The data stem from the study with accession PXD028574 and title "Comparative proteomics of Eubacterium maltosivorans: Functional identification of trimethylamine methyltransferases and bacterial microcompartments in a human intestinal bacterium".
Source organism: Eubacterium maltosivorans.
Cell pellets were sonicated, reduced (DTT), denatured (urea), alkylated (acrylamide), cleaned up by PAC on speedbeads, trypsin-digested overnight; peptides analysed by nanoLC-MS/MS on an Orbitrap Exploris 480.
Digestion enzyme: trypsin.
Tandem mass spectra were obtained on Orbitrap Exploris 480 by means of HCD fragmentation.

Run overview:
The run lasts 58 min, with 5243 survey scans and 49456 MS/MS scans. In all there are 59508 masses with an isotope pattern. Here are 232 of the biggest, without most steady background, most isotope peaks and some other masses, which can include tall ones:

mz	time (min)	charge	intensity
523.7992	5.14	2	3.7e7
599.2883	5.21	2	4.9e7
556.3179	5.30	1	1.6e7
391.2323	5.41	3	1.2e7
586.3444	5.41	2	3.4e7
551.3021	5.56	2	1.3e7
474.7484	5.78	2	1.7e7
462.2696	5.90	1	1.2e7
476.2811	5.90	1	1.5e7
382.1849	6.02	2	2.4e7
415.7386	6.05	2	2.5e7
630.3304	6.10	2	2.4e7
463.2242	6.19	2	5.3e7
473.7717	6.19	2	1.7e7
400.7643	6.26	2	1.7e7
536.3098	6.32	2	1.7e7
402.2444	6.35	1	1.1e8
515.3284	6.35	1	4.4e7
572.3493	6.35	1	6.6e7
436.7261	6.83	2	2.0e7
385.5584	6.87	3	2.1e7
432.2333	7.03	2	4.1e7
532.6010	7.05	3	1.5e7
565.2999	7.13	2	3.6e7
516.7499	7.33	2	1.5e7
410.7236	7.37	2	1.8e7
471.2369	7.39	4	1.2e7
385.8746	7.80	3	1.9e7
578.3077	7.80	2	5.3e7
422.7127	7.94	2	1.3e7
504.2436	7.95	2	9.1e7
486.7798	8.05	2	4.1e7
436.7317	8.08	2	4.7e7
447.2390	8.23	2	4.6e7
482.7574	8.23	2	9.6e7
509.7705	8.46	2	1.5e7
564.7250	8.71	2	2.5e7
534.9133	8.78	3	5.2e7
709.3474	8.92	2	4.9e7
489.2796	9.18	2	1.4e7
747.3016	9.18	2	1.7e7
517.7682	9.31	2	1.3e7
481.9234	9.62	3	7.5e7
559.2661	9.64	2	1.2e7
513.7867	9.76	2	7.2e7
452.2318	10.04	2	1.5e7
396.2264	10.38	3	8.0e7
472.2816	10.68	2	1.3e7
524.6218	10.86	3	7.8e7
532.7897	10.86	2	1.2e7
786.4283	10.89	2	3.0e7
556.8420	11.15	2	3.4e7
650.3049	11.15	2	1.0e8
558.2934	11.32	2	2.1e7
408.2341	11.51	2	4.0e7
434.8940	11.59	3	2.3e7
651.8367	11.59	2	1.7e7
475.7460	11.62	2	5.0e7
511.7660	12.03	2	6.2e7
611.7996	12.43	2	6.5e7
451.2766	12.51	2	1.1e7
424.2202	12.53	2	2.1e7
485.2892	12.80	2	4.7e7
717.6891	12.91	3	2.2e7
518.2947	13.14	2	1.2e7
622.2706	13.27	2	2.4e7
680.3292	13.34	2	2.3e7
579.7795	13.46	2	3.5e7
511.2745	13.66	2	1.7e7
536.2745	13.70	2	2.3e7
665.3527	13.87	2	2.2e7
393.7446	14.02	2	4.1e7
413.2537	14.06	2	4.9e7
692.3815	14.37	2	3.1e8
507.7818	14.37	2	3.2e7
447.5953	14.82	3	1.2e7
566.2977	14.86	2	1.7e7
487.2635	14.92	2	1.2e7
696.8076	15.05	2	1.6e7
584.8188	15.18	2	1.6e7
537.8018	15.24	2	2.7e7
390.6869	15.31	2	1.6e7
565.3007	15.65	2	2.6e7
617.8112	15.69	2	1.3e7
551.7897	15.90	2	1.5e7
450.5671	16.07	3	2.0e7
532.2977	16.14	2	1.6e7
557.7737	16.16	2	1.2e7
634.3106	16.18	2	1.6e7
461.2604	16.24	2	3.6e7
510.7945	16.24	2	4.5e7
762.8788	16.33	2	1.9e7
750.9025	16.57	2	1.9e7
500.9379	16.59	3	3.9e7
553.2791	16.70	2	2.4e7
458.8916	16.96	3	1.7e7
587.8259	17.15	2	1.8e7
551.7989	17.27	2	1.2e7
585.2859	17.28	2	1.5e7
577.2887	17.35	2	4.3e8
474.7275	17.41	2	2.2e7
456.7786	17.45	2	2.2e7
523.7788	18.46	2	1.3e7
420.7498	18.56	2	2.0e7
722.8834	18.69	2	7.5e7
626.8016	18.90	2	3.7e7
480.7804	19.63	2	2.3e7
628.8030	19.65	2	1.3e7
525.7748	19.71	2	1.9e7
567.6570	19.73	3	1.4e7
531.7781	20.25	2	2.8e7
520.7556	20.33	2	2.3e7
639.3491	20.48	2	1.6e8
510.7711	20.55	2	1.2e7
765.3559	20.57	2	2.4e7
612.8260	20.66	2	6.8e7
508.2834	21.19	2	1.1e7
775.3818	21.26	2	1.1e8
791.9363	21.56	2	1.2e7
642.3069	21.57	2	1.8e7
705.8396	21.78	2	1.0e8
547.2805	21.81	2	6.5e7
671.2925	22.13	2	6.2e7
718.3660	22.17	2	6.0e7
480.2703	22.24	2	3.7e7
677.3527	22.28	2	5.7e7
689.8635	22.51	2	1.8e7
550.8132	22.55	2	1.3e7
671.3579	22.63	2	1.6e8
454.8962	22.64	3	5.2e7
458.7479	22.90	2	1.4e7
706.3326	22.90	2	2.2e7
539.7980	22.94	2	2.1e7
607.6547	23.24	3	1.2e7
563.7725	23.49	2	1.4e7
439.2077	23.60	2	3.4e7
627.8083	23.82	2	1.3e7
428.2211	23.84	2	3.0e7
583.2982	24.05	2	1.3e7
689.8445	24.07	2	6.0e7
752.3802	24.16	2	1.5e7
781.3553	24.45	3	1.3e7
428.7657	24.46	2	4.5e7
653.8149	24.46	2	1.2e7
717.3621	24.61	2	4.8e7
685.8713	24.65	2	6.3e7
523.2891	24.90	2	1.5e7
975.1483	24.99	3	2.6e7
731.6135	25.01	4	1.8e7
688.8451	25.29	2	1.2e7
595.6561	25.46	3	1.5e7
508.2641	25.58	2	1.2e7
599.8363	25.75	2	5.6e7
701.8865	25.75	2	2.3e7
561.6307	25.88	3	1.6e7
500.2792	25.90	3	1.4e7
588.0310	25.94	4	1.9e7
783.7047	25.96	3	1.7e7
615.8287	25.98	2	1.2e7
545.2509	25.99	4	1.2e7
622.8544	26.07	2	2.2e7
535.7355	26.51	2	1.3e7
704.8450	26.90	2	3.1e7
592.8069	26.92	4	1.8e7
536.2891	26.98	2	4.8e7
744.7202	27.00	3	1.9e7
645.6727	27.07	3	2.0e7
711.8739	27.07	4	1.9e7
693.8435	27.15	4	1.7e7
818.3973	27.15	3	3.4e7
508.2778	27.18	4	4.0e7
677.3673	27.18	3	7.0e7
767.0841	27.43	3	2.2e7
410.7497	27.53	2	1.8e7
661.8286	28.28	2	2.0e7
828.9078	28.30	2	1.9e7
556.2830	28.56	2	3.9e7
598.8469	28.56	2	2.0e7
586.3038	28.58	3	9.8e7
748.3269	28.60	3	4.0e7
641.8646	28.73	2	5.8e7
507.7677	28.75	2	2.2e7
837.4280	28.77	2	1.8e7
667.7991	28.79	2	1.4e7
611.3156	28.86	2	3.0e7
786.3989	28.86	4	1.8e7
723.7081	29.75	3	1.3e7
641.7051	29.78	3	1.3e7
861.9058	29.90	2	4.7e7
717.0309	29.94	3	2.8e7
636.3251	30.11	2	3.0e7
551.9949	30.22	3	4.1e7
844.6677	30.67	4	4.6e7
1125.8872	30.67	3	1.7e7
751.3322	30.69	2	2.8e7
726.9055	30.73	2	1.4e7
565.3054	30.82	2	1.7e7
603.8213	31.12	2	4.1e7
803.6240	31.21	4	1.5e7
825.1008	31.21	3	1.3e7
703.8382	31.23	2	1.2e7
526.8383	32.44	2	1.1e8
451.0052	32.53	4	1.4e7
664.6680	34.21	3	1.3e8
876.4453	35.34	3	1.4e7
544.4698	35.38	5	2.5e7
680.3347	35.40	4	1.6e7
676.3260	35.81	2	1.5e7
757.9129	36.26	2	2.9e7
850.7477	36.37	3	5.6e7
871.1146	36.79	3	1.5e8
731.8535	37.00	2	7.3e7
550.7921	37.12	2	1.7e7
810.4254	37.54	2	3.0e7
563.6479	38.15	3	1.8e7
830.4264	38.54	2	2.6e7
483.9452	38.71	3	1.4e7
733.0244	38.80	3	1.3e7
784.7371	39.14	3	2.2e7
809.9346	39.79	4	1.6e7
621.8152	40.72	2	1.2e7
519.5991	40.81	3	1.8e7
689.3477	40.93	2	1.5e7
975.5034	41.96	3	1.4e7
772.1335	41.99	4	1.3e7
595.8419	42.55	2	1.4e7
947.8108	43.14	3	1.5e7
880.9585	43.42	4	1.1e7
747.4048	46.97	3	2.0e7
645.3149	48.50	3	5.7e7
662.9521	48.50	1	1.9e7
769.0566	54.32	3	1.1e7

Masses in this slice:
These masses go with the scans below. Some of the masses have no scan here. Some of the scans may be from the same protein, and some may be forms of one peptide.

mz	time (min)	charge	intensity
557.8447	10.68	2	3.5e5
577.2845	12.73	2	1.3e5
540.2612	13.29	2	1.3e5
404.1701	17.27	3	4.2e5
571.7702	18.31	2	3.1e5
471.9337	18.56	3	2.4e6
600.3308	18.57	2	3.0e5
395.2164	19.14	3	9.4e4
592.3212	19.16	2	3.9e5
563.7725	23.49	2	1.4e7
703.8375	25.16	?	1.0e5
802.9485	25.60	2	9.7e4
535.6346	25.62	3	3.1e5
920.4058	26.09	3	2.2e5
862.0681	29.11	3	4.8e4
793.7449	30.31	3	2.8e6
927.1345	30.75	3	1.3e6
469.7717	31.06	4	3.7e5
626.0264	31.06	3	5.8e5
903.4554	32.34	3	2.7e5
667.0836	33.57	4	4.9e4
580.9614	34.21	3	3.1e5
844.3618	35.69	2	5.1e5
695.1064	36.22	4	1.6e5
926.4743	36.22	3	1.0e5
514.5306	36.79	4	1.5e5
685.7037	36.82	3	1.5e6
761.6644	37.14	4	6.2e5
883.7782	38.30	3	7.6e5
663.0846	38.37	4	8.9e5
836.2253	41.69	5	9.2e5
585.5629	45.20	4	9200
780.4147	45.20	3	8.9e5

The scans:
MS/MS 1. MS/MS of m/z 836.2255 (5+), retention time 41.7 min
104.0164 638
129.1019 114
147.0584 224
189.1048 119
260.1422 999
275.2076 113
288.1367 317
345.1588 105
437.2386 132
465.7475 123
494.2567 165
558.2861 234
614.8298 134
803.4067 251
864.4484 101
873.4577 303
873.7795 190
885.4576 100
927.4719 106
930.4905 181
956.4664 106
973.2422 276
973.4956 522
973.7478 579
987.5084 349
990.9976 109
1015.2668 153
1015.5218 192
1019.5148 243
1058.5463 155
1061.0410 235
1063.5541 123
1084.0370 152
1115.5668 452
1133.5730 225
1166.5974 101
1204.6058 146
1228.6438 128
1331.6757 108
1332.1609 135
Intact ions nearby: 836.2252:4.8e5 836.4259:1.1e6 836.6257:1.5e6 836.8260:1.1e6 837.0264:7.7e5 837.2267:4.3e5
Candidate peptides:
- C(+71.04)LGGFEEAIHISQVDKIVEGPNPLMAELGAGGPATDVDKK 40%
- something unlisted 60%
Assigned peaks:
* 275.2076 = y2
* 873.4577 = y8
* 437.2386 = y8²⁺
* 930.4905 = y9
* 465.7475 = y9²⁺
* 987.5084 = y10
* 494.2567 = y10²⁺
* 1058.5463 = y11
* 1115.5668 = y12
* 558.2861 = y12²⁺
* 1228.6438 = y13
* 614.8298 = y13²⁺
* 885.4576 = y18²⁺
* 990.9976 = y20²⁺
* 1019.5148 = y21²⁺
* 1084.0370 = y22²⁺
* 1133.5730 = y23²⁺
* 288.1367 = b2
* 345.1588 = b3
* 1204.6058 = b22²⁺
* 803.4067 = b22³⁺
* 129.1019 = y1-H2O
* 147.0584 = a1
* 260.1422 = a2

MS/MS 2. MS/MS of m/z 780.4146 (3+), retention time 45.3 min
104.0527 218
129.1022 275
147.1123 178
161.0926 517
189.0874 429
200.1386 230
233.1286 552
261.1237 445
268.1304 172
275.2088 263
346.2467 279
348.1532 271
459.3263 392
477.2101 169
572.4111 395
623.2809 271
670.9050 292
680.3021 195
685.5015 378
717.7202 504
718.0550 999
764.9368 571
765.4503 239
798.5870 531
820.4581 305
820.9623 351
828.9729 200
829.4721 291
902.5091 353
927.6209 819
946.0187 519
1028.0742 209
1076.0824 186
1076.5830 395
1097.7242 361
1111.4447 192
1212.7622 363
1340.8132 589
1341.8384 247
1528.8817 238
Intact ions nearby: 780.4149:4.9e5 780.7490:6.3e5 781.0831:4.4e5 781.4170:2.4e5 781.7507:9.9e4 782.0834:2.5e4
Candidate peptides:
- TSPYSFQGMGADGLELLLLAKK 99%
Assigned peaks:
* 147.1123 = y1
* 275.2088 = y2
* 346.2467 = y3
* 459.3263 = y4
* 572.4111 = y5
* 685.5015 = y6
* 798.5870 = y7
* 927.6209 = y8
* 1097.7242 = y10
* 1212.7622 = y11
* 1340.8132 = y13
* 670.9050 = y13²⁺
* 1528.8817 = y15
* 764.9368 = y15²⁺
* 828.9729 = y16²⁺
* 902.5091 = y17²⁺
* 946.0187 = y18²⁺
* 1076.0824 = y20²⁺
* 717.7202 = y20³⁺
* 189.0874 = b2
* 129.1022 = y1-H2O
* 820.4581 = y16-NH3²⁺
* 268.1304 = b3-H2O
* 161.0926 = a2
* 200.1386 = int AK
* 233.1286 = int PY-CO
* 261.1237 = int PY
* 348.1532 = int SPY
* 623.2809 = int PYSFQ
* 680.3021 = int PYSFQG
* 104.0527 = M immonium
* 718.0550 = y20³⁺ iso1
* 820.9623 = y16-NH3²⁺ iso1
* 829.4721 = y16²⁺ iso1
* 1076.5830 = y20²⁺ iso1

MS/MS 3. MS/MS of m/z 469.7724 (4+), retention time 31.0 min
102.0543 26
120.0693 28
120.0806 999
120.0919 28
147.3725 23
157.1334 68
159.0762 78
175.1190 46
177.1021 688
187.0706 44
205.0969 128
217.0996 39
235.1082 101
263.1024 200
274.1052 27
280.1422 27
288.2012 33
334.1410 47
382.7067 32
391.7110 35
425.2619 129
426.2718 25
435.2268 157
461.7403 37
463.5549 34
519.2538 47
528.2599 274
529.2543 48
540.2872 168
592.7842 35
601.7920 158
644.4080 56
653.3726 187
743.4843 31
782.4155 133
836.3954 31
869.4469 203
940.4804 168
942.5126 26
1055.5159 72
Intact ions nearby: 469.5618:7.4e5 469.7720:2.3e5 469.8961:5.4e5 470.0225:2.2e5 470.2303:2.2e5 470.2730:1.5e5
Candidate peptides:
- ALAAHVVENDLVDLKIR 90%
Assigned peaks:
* 175.1190 = y1
* 288.2012 = y2
* 644.4080 = y5
* 743.4843 = y6
* 157.1334 = a2
* 102.0543 = E immonium
Likely interfering peptide: GFFDASELDHLR/3 at m/z 469.56, with b2 205.0969, y3 425.2619, y4 540.2872, y5 653.3726, y6 782.4155, y7 869.4469, y8 940.4804, y9 1055.5159

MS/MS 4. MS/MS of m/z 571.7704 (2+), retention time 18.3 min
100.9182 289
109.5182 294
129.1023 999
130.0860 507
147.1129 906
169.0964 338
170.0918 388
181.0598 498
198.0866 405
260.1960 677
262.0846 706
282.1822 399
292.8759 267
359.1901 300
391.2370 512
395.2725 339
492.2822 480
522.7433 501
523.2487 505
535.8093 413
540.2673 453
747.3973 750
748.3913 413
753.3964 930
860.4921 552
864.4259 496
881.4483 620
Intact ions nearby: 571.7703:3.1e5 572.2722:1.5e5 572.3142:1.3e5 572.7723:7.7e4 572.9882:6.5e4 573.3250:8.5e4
Candidate peptides:
- NM(+15.99)QNFTMLK 99%
Assigned peaks:
* 147.1129 = y1
* 260.1960 = y2
* 391.2370 = y3
* 492.2822 = y4
* 753.3964 = y6
* 881.4483 = y7
* 262.0846 = b2
* 129.1023 = y1-H2O
* 130.0860 = y1-NH3
* 864.4259 = y7-NH3
* 198.0866 = b2-CH4SO

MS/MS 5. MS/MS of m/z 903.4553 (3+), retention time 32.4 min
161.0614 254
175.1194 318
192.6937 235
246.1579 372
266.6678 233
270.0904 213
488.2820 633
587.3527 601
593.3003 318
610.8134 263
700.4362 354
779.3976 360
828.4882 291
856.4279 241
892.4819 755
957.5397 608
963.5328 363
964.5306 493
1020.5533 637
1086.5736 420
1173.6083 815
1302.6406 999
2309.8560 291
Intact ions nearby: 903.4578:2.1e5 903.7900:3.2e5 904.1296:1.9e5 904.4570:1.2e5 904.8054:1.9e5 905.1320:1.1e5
Candidate peptides:
- IGEGHVSVIAGPCSVESEEQIVEIAR 99%
Assigned peaks:
* 175.1194 = y1
* 246.1579 = y2
* 488.2820 = y4
* 587.3527 = y5
* 700.4362 = y6
* 828.4882 = y7
* 957.5397 = y8
* 1086.5736 = y9
* 1173.6083 = y10
* 1302.6406 = y11
* 593.3003 = b6
* 779.3976 = b8
* 892.4819 = b9
* 963.5328 = b10
* 1020.5533 = b11
* 610.8134 = b13²⁺

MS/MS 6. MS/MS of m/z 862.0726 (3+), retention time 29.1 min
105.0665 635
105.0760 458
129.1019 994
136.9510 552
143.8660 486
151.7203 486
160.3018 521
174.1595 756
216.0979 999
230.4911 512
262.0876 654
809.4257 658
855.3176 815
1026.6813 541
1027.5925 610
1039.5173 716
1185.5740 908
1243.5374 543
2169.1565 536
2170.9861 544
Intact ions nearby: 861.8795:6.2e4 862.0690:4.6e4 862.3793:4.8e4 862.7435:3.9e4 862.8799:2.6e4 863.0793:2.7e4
Candidate peptides: no reliable match

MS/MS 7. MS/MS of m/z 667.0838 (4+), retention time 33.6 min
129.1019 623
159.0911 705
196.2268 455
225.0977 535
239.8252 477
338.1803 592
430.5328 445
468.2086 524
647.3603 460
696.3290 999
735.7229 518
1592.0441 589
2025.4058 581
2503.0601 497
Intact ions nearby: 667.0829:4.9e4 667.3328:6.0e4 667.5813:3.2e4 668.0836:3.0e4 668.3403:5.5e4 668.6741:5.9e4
Candidate peptides:
- SHLPVIIDPSHATGINWMVESM(+15.99)SK 60%
- something unlisted 40%
Assigned peaks:
* 468.2086 = y4
* 696.3290 = y6
* 225.0977 = b2
* 338.1803 = b3
* 129.1019 = y1-H2O
* 159.0911 = W immonium

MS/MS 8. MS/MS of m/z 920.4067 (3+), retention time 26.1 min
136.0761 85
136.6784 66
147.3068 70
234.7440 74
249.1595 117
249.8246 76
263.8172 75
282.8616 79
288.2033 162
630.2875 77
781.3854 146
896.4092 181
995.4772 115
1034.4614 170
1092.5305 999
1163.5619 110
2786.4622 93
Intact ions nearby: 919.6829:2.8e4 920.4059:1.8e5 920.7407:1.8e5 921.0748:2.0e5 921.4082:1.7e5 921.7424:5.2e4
Candidate peptides:
- LYDYIHDNPQCM(+15.99)SAPVDYTNDIR 90%
Assigned peaks:
* 288.2033 = y2
* 781.3854 = y6
* 896.4092 = y7
* 995.4772 = y8
* 1092.5305 = y9
* 1163.5619 = y10
* 1034.4614 = b8
* 630.2875 = b10²⁺
* 249.1595 = a2
* 136.0761 = Y immonium

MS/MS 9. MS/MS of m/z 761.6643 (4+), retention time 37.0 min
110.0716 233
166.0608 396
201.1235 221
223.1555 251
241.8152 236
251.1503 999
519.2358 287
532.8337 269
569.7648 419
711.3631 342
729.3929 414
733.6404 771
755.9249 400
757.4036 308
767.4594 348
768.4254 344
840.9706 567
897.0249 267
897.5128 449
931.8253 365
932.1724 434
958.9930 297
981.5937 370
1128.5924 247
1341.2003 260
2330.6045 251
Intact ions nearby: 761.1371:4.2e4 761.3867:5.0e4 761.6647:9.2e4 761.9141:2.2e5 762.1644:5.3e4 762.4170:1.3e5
Candidate peptides:
- IHYSQGVDHTILGLIGETQTIDVHKLR 90%
Assigned peaks:
* 767.4594 = y6
* 981.5937 = y8
* 897.0249 = y16²⁺
* 931.8253 = y25³⁺
* 251.1503 = b2
* 519.2358 = b9²⁺
* 569.7648 = b10²⁺
* 711.3631 = b13²⁺
* 958.9930 = b18-H2O²⁺
* 223.1555 = a2
* 757.4036 = precursor-NH3⁴⁺
* 110.0716 = H immonium

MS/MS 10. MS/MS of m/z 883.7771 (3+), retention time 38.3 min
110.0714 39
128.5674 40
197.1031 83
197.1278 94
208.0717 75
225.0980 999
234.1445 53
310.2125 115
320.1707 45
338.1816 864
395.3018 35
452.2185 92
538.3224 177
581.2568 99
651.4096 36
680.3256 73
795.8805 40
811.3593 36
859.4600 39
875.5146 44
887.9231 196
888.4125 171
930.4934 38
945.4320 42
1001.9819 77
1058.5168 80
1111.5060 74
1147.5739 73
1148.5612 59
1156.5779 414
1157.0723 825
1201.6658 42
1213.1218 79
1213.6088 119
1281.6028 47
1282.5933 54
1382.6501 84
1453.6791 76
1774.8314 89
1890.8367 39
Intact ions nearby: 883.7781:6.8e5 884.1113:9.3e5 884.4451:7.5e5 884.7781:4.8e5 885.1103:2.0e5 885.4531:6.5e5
Candidate peptides:
- SHLPVIIDPSHATGINWMVESMSK 99%
Assigned peaks:
* 234.1445 = y2
* 452.2185 = y4
* 581.2568 = y5
* 680.3256 = y6
* 811.3593 = y7
* 1111.5060 = y9
* 1281.6028 = y11
* 1382.6501 = y12
* 1453.6791 = y13
* 795.8805 = y14²⁺
* 1774.8314 = y16
* 887.9231 = y16²⁺
* 945.4320 = y17²⁺
* 1001.9819 = y18²⁺
* 1058.5168 = y19²⁺
* 1156.5779 = y21²⁺
* 1213.1218 = y22²⁺
* 225.0980 = b2
* 338.1816 = b3
* 875.5146 = b8
* 1147.5739 = y21-H2O²⁺
* 320.1707 = b3-H2O
* 197.1031 = a2
* 197.1278 = int PV
* 310.2125 = int LPV
* 538.3224 = int PVIID
* 110.0714 = H immonium
* 1157.0723 = y21²⁺ iso1

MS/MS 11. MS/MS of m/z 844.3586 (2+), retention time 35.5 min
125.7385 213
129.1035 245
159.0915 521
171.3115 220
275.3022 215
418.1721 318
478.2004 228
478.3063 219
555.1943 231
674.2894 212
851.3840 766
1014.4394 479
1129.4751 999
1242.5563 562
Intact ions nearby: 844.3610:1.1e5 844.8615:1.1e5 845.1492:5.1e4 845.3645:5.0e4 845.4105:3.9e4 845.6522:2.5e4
Candidate peptides:
- SGDWLDYGWCSATAR 90%
Assigned peaks:
* 851.3840 = y8
* 1014.4394 = y9
* 1129.4751 = y10
* 1242.5563 = y11
* 159.0915 = W immonium

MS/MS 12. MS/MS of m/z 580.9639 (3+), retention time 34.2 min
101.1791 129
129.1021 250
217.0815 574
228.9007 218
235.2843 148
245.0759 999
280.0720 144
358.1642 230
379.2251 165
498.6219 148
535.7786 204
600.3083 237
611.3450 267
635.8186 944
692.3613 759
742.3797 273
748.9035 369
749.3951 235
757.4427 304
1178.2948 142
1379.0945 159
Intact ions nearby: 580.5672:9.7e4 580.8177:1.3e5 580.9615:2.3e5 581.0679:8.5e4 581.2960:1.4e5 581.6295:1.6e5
Candidate peptides:
- DELIAEAEKMHIWR 99%
Assigned peaks:
* 611.3450 = y4
* 742.3797 = y5
* 535.7786 = y8²⁺
* 600.3083 = y9²⁺
* 635.8186 = y10²⁺
* 692.3613 = y11²⁺
* 748.9035 = y12²⁺
* 245.0759 = b2
* 358.1642 = b3
* 217.0815 = a2

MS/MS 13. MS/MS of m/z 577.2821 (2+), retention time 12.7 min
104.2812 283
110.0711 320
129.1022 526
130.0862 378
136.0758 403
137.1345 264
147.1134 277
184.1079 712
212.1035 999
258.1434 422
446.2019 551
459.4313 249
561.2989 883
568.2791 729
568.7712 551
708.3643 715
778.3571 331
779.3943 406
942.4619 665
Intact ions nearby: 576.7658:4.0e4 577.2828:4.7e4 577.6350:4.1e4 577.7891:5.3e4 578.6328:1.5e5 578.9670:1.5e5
Candidate peptides:
- QT(-18.01)YAFGAGTQK 90%
Assigned peaks:
* 147.1134 = y1
* 561.2989 = y6
* 708.3643 = y7
* 779.3943 = y8
* 942.4619 = y9
* 212.1035 = b2
* 446.2019 = b4
* 778.3571 = b8
* 129.1022 = y1-H2O
* 130.0862 = y1-NH3
* 258.1434 = y2-NH3
* 184.1079 = a2
* 568.2791 = precursor-H2O²⁺
* 568.7712 = precursor-NH3²⁺
* 136.0758 = Y immonium

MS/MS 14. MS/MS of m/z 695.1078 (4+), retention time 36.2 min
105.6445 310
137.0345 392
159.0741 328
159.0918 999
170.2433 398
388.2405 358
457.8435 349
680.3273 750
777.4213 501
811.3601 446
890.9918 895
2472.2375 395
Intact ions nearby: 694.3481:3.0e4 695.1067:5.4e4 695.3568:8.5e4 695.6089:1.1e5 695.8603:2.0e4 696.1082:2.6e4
Candidate peptides:
- KSHLPVIIDPSHATGINWMVESMSK 60%
- something unlisted 40%
Assigned peaks:
* 680.3273 = y6
* 811.3601 = y7
* 388.2405 = b7²⁺
* 777.4213 = b15²⁺
* 890.9918 = b17²⁺
* 159.0741 = int TG
* 159.0918 = W immonium

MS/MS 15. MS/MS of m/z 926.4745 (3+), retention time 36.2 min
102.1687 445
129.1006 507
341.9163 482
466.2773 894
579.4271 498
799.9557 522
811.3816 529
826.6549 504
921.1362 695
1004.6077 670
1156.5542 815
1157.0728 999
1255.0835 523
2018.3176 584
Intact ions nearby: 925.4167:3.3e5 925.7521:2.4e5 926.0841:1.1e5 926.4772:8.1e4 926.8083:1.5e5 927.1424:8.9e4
Candidate peptides:
- KSHLPVIIDPSHATGINWMVESMSK 60%
- something unlisted 40%
Assigned peaks:
* 811.3816 = y7
* 1156.5542 = y21²⁺
* 466.2773 = b4
* 129.1006 = y1-H2O

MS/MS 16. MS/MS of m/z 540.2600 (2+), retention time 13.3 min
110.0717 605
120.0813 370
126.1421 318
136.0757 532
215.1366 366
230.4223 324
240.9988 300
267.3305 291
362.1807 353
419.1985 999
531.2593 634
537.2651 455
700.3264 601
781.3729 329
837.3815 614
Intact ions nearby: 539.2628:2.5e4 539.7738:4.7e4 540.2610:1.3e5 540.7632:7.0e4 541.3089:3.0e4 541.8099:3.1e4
Candidate peptides:
- EIHYDQFK 70%
- something unlisted 30%
Assigned peaks:
* 537.2651 = y4
* 700.3264 = y5
* 837.3815 = y6
* 419.1985 = y6²⁺
* 362.1807 = b3-H2O
* 215.1366 = a2
* 531.2593 = precursor-H2O²⁺
* 110.0717 = H immonium
* 120.0813 = F immonium
* 136.0757 = Y immonium

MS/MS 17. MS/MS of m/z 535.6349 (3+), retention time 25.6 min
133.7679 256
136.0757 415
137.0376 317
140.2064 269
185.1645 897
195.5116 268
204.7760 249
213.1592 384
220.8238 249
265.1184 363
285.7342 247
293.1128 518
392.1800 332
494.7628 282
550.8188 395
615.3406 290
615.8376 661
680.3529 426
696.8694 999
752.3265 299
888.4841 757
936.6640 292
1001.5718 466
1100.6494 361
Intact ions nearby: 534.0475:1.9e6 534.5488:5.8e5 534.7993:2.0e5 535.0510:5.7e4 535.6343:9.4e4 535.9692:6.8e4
Candidate peptides:
- IVYEVLEEEKVVR 90%
Assigned peaks:
* 888.4841 = y7
* 1001.5718 = y8
* 1100.6494 = y9
* 550.8188 = y9²⁺
* 615.3406 = y10²⁺
* 696.8694 = y11²⁺
* 213.1592 = b2
* 185.1645 = a2
* 265.1184 = int YE-CO
* 293.1128 = int YE
* 392.1800 = int VYE
* 136.0757 = Y immonium

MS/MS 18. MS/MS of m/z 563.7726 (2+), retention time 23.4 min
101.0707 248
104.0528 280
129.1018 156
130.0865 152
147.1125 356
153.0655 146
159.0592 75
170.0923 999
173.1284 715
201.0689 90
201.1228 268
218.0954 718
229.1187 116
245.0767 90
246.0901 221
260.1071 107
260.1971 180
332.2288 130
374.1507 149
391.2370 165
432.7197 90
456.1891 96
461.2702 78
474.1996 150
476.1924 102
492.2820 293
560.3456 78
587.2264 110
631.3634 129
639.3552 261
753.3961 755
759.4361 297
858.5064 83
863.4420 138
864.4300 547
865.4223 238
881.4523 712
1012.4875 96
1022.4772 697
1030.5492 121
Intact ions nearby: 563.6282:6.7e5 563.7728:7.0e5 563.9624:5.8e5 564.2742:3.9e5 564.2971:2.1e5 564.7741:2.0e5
Against scan 4, this peptide measures about 16.00 Da lighter. Recurring here: scan 4's y1, y2, y3, y4, y6 and y7. Shifted by that mass: scan 4's b2 to 246.0901.
Candidate peptides:
- NMQNFTMLK 99%
Assigned peaks:
* 147.1125 = y1
* 260.1971 = y2
* 391.2370 = y3
* 492.2820 = y4
* 639.3552 = y5
* 753.3961 = y6
* 881.4523 = y7
* 1012.4875 = y8
* 246.0901 = b2
* 374.1507 = b3
* 129.1018 = y1-H2O
* 130.0865 = y1-NH3
* 863.4420 = y7-H2O
* 864.4300 = y7-NH3
* 432.7197 = y7-NH3²⁺
* 218.0954 = a2
* 260.1071 = int MQ
* 101.0707 = Q immonium
* 104.0528 = M immonium

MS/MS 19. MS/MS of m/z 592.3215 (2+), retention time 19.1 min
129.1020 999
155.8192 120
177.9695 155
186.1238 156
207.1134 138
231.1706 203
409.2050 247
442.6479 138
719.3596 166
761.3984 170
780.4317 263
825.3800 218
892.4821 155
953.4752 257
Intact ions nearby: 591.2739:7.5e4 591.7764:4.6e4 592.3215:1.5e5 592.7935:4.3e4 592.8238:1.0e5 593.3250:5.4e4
Candidate peptides:
- KYAEFEGKVL 90%
Assigned peaks:
* 231.1706 = y2
* 892.4821 = y8
* 825.3800 = b7
* 953.4752 = b8

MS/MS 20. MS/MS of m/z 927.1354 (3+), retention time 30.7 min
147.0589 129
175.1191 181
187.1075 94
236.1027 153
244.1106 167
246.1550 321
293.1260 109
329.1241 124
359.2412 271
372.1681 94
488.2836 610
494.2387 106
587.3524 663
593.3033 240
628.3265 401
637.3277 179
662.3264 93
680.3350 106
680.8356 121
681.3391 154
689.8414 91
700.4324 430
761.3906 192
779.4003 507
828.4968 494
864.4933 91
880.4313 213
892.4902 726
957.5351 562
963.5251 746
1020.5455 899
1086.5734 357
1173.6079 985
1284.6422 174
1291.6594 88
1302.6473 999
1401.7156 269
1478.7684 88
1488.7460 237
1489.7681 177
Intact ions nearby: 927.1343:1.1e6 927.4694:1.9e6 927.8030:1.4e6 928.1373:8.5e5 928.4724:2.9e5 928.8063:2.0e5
Compared with scan 5, this peptide measures about 71.04 Da heavier. Recurring here: scan 5's y4, y5, y6, y7, y8, y9, y10 and y11.
Candidate peptides:
- IGEGHVSVIAGPC(+71.04)SVESEEQIVEIAR 75%
- something unlisted 25%
Assigned peaks:
* 175.1191 = y1
* 246.1550 = y2
* 359.2412 = y3
* 488.2836 = y4
* 587.3524 = y5
* 700.4324 = y6
* 828.4968 = y7
* 957.5351 = y8
* 1086.5734 = y9
* 1173.6079 = y10
* 1302.6473 = y11
* 1401.7156 = y12
* 1488.7460 = y13
* 880.4313 = y15²⁺
* 494.2387 = b5
* 593.3033 = b6
* 680.3350 = b7
* 779.4003 = b8
* 892.4902 = b9
* 963.5251 = b10
* 1020.5455 = b11
* 1291.6594 = b13
* 689.8414 = b14²⁺
* 1284.6422 = y11-H2O
* 662.3264 = b7-H2O
* 761.3906 = b8-H2O
* 637.3277 = b13-H2O²⁺
* 680.8356 = b14-H2O²⁺
* 864.4933 = a9
* 187.1075 = int VS
* 681.3391 = b14-H2O²⁺ iso1

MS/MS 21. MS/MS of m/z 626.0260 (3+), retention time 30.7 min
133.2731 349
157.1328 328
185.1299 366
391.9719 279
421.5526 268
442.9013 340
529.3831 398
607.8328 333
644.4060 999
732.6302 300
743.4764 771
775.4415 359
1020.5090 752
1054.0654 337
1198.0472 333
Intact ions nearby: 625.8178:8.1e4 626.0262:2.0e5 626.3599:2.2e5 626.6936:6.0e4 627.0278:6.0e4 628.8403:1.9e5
Candidate peptides:
- ALAAHVVENDLVDLKIR 90%
Assigned peaks:
* 529.3831 = y4
* 644.4060 = y5
* 743.4764 = y6
* 607.8328 = y10²⁺
* 775.4415 = y13²⁺
* 185.1299 = b2
* 1020.5090 = b10
* 157.1328 = a2

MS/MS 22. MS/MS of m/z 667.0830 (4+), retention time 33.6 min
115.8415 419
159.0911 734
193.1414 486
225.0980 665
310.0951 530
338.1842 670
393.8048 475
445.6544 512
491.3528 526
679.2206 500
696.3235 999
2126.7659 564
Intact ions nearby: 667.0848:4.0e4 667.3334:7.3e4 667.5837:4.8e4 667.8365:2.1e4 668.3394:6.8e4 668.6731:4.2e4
Compared with scan 10, the neutral mass is about 15.99 Da heavier. Shared peaks include scan 10's b2 and b3. Shifted by that mass: that scan's y6 to 696.3235.
Candidate peptides:
- SHLPVIIDPSHATGINWMVESM(+15.99)SK 60%
- something unlisted 40%
Assigned peaks:
* 696.3235 = y6
* 225.0980 = b2
* 338.1842 = b3
* 159.0911 = W immonium

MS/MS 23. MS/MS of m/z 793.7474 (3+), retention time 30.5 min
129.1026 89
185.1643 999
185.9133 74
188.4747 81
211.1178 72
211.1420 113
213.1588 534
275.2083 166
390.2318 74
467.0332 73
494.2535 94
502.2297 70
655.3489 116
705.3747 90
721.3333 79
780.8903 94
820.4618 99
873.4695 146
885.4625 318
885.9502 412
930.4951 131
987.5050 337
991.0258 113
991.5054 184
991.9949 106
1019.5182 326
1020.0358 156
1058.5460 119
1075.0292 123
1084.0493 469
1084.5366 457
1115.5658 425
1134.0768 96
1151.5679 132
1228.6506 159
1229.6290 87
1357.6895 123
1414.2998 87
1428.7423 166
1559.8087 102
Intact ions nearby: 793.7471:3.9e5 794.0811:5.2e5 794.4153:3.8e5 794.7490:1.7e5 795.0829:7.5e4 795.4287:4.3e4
Candidate peptides:
- IVEGPNPLMAELGAGGPATDVDKK 99%
Assigned peaks:
* 275.2083 = y2
* 390.2318 = y3
* 705.3747 = y6
* 873.4695 = y8
* 930.4951 = y9
* 987.5050 = y10
* 494.2535 = y10²⁺
* 1058.5460 = y11
* 1115.5658 = y12
* 1228.6506 = y13
* 1357.6895 = y14
* 1428.7423 = y15
* 885.4625 = y18²⁺
* 991.0258 = y20²⁺
* 1019.5182 = y21²⁺
* 1084.0493 = y22²⁺
* 213.1588 = b2
* 820.4618 = b8
* 1151.5679 = b11
* 129.1026 = y1-H2O
* 1075.0292 = y22-H2O²⁺
* 185.1643 = a2
* 211.1420 = int PL
* 655.3489 = int PLMAEL

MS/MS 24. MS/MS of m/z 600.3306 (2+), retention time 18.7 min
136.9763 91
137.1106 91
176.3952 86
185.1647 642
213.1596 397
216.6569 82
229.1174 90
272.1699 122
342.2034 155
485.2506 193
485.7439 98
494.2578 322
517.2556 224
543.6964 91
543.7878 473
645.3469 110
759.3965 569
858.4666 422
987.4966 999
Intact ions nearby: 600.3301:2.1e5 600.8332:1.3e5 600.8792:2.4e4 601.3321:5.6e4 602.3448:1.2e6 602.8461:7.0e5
Candidate peptides:
- IVEVNKNMPR 99%
Assigned peaks:
* 272.1699 = y2
* 517.2556 = y4
* 645.3469 = y5
* 759.3965 = y6
* 858.4666 = y7
* 987.4966 = y8
* 494.2578 = y8²⁺
* 543.7878 = y9²⁺
* 213.1596 = b2
* 342.2034 = b3
* 485.2506 = y8-H2O²⁺
* 485.7439 = y8-NH3²⁺
* 185.1647 = a2
* 229.1174 = int VE

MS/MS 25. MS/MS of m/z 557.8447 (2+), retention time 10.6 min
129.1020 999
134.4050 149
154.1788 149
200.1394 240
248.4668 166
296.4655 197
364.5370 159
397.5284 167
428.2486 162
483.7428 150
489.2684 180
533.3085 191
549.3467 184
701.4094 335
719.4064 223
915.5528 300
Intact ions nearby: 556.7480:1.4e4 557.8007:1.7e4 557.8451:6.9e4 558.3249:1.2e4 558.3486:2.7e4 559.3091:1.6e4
Candidate peptides:
- AKTIIVEVNK 90%
Assigned peaks:
* 489.2684 = y4
* 701.4094 = y6
* 915.5528 = y8
* 200.1394 = b2
* 129.1020 = y1-H2O

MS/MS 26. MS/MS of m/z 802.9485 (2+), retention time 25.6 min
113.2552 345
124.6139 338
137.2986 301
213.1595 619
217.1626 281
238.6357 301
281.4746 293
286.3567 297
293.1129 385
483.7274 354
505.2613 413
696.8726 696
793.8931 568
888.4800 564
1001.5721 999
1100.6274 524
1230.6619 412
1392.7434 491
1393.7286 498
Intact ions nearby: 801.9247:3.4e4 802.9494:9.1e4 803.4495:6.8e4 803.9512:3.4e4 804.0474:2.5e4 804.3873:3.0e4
Same neutral mass as scan 17, at another charge and at about the same time. The peaks in common include scan 17's b2, y7, y8, y9 and y11²⁺.
Candidate peptides:
- IVYEVLEEEKVVR 90%
Assigned peaks:
* 888.4800 = y7
* 1001.5721 = y8
* 1100.6274 = y9
* 1392.7434 = y11
* 696.8726 = y11²⁺
* 213.1595 = b2
* 505.2613 = b4
* 293.1129 = int YE

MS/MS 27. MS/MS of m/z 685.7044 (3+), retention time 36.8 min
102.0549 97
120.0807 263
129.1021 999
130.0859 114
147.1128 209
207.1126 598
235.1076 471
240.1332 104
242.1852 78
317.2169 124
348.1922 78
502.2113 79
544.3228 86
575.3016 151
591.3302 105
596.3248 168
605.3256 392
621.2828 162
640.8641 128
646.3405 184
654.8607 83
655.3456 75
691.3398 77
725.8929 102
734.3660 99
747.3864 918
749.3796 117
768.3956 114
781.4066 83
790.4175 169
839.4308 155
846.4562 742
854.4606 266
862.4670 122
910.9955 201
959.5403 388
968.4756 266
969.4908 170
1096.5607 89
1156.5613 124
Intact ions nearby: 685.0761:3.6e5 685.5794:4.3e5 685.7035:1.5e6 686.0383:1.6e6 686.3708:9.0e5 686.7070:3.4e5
Candidate peptides:
- SFIKEYAEKLVTAEEAVK 99%
Assigned peaks:
* 147.1128 = y1
* 317.2169 = y3
* 575.3016 = y5
* 646.3405 = y6
* 747.3864 = y7
* 846.4562 = y8
* 959.5403 = y9
* 544.3228 = y10²⁺
* 725.8929 = y13²⁺
* 790.4175 = y14²⁺
* 854.4606 = y15²⁺
* 910.9955 = y16²⁺
* 235.1076 = b2
* 348.1922 = b3
* 605.3256 = b5
* 768.3956 = b6
* 839.4308 = b7
* 968.4756 = b8
* 1096.5607 = b9
* 654.8607 = b11²⁺
* 129.1021 = y1-H2O
* 130.0859 = y1-NH3
* 781.4066 = y14-H2O²⁺
* 596.3248 = b10-H2O²⁺
* 207.1126 = a2
* 242.1852 = int IK
* 102.0549 = E immonium
* 120.0807 = F immonium

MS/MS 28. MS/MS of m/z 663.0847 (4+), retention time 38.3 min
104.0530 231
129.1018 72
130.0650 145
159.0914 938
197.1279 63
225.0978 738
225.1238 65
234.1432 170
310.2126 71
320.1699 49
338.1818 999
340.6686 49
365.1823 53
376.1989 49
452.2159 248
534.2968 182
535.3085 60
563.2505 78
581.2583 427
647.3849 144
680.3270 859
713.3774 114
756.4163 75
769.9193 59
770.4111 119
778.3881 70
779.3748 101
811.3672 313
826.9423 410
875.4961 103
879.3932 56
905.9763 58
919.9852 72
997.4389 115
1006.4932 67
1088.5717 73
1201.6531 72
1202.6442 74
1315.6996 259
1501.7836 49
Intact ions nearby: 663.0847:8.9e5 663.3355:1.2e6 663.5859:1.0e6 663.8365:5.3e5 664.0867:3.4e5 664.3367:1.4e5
The same neutral mass as scan 10, at another charge and at about the same time. Shared peaks include that scan's b2, b3, b8, y2, y4, y5, y6 and y7.
Candidate peptides:
- SHLPVIIDPSHATGINWMVESMSK 99%
Assigned peaks:
* 234.1432 = y2
* 365.1823 = y3
* 452.2159 = y4
* 581.2583 = y5
* 680.3270 = y6
* 340.6686 = y6²⁺
* 811.3672 = y7
* 997.4389 = y8
* 225.0978 = b2
* 338.1818 = b3
* 534.2968 = b5
* 647.3849 = b6
* 875.4961 = b8
* 713.3774 = b14²⁺
* 769.9193 = b15²⁺
* 826.9423 = b16²⁺
* 919.9852 = b17²⁺
* 129.1018 = y1-H2O
* 563.2505 = y5-H2O
* 879.3932 = y16-NH3²⁺
* 320.1699 = b3-H2O
* 197.1279 = int PV
* 310.2126 = int LPV
* 104.0530 = M immonium
* 159.0914 = W immonium

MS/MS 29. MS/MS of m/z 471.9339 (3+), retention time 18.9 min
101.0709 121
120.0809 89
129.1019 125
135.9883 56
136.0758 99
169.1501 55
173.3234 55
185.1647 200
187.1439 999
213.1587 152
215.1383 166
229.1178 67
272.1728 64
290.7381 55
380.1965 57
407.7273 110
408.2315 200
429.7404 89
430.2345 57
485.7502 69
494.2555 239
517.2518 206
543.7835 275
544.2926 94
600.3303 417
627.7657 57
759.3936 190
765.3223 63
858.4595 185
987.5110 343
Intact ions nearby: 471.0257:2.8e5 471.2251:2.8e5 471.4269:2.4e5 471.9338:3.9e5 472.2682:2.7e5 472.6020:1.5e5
Against scan 24, the neutral mass is about 214.13 Da heavier. The two peak together, so the shorter may have broken off the longer in the ion source. Shared peaks include that scan's y2, y4, y6, y7, y8, y8²⁺ and y9²⁺.
Candidate peptides:
- TIIVEVNKNMPR 99%
Assigned peaks:
* 272.1728 = y2
* 517.2518 = y4
* 759.3936 = y6
* 380.1965 = y6²⁺
* 858.4595 = y7
* 429.7404 = y7²⁺
* 987.5110 = y8
* 494.2555 = y8²⁺
* 543.7835 = y9²⁺
* 600.3303 = y10²⁺
* 215.1383 = b2
* 485.7502 = y8-NH3²⁺
* 187.1439 = a2
* 185.1647 = int IV-CO
* 213.1587 = int IV
* 229.1178 = int VE

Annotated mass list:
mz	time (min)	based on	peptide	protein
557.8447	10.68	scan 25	AKTIIVEVNK	Butyryl-CoA:acetate CoA-transferase (A0A4P9CD14)
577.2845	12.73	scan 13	QT(-18.01)YAFGAGTQK	Butyryl-CoA:acetate CoA-transferase (A0A4P9CD14)
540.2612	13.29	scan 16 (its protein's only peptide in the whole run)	EIHYDQFK (uncertain)	Molybdopterin-guanine dinucleotide biosynthesis protein (A0A4P9C550), if the peptide is right (rests on one peptide)
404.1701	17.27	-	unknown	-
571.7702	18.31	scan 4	NM(+15.99)QNFTMLK	aroF
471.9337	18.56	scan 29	TIIVEVNKNMPR	Butyryl-CoA:acetate CoA-transferase (A0A4P9CD14)
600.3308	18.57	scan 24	IVEVNKNMPR	Butyryl-CoA:acetate CoA-transferase (A0A4P9CD14)
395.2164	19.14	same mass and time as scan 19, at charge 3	KYAEFEGKVL	aroF
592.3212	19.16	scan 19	KYAEFEGKVL	aroF
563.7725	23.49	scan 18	NMQNFTMLK	aroF
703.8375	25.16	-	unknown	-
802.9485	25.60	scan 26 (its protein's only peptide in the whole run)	IVYEVLEEEKVVR	Endoribonuclease YoeB (A0A4P9C6G3) (rests on one peptide)
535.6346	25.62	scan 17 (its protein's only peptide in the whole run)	IVYEVLEEEKVVR	Endoribonuclease YoeB (A0A4P9C6G3) (rests on one peptide)
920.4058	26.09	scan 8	LYDYIHDNPQCM(+15.99)SAPVDYTNDIR	Butyryl-CoA:acetate CoA-transferase (A0A4P9CD14)
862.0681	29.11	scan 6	unknown	-
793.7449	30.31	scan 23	IVEGPNPLMAELGAGGPATDVDKK	Butyryl-CoA:acetate CoA-transferase (A0A4P9CD14)
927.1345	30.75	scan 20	IGEGHVSVIAGPC(+71.04)SVESEEQIVEIAR (uncertain)	aroF, if the peptide is right
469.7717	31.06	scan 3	ALAAHVVENDLVDLKIR	Butyryl-CoA:acetate CoA-transferase (A0A4P9CD14)
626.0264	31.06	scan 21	ALAAHVVENDLVDLKIR	Butyryl-CoA:acetate CoA-transferase (A0A4P9CD14)
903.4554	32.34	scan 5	IGEGHVSVIAGPCSVESEEQIVEIAR	aroF
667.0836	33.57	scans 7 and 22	SHLPVIIDPSHATGINWMVESM(+15.99)SK (uncertain)	aroF, if the peptide is right
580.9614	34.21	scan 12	DELIAEAEKMHIWR	Butyryl-CoA:acetate CoA-transferase (A0A4P9CD14)
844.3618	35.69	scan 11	SGDWLDYGWCSATAR	Butyryl-CoA:acetate CoA-transferase (A0A4P9CD14)
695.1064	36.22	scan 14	KSHLPVIIDPSHATGINWMVESMSK (uncertain)	aroF, if the peptide is right
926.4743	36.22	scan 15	KSHLPVIIDPSHATGINWMVESMSK (uncertain)	aroF, if the peptide is right
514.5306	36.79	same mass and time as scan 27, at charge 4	SFIKEYAEKLVTAEEAVK	Butyryl-CoA:acetate CoA-transferase (A0A4P9CD14)
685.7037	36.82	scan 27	SFIKEYAEKLVTAEEAVK	Butyryl-CoA:acetate CoA-transferase (A0A4P9CD14)
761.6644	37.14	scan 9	IHYSQGVDHTILGLIGETQTIDVHKLR	aroF
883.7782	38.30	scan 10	SHLPVIIDPSHATGINWMVESMSK	aroF
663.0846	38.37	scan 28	SHLPVIIDPSHATGINWMVESMSK	aroF
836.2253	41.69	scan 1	C(+71.04)LGGFEEAIHISQVDKIVEGPNPLMAELGAGGPATDVDKK (only a guess)	Butyryl-CoA:acetate CoA-transferase (A0A4P9CD14), if the peptide is right
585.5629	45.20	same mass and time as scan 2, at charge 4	TSPYSFQGMGADGLELLLLAKK	aroF
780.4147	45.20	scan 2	TSPYSFQGMGADGLELLLLAKK	aroF

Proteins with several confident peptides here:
- Scans 2, 4, 5, 9, 10, 18, 19 and 28: 6 peptides of 3-deoxy-7-phosphoheptulonate synthase (aroF, A0A4P9C9W5). These scans cover residues 28-54, 90-115, 134-155, 186-194, 261-284 and 327-336 of its 336 residues. Scans 7, 14, 15, 20 and 22 may belong here too.
- Scans 3, 8, 11, 12, 13, 21, 23, 24, 25, 27 and 29: 10 peptides of Butyryl-CoA:acetate CoA-transferase (CPZ25_020360, A0A4P9CD14). These scans cover residues 2-19, 23-37, 42-58, 151-164, 181-204, 274-307 and 431-444 of its 450 residues. Scan 1 may belong here too.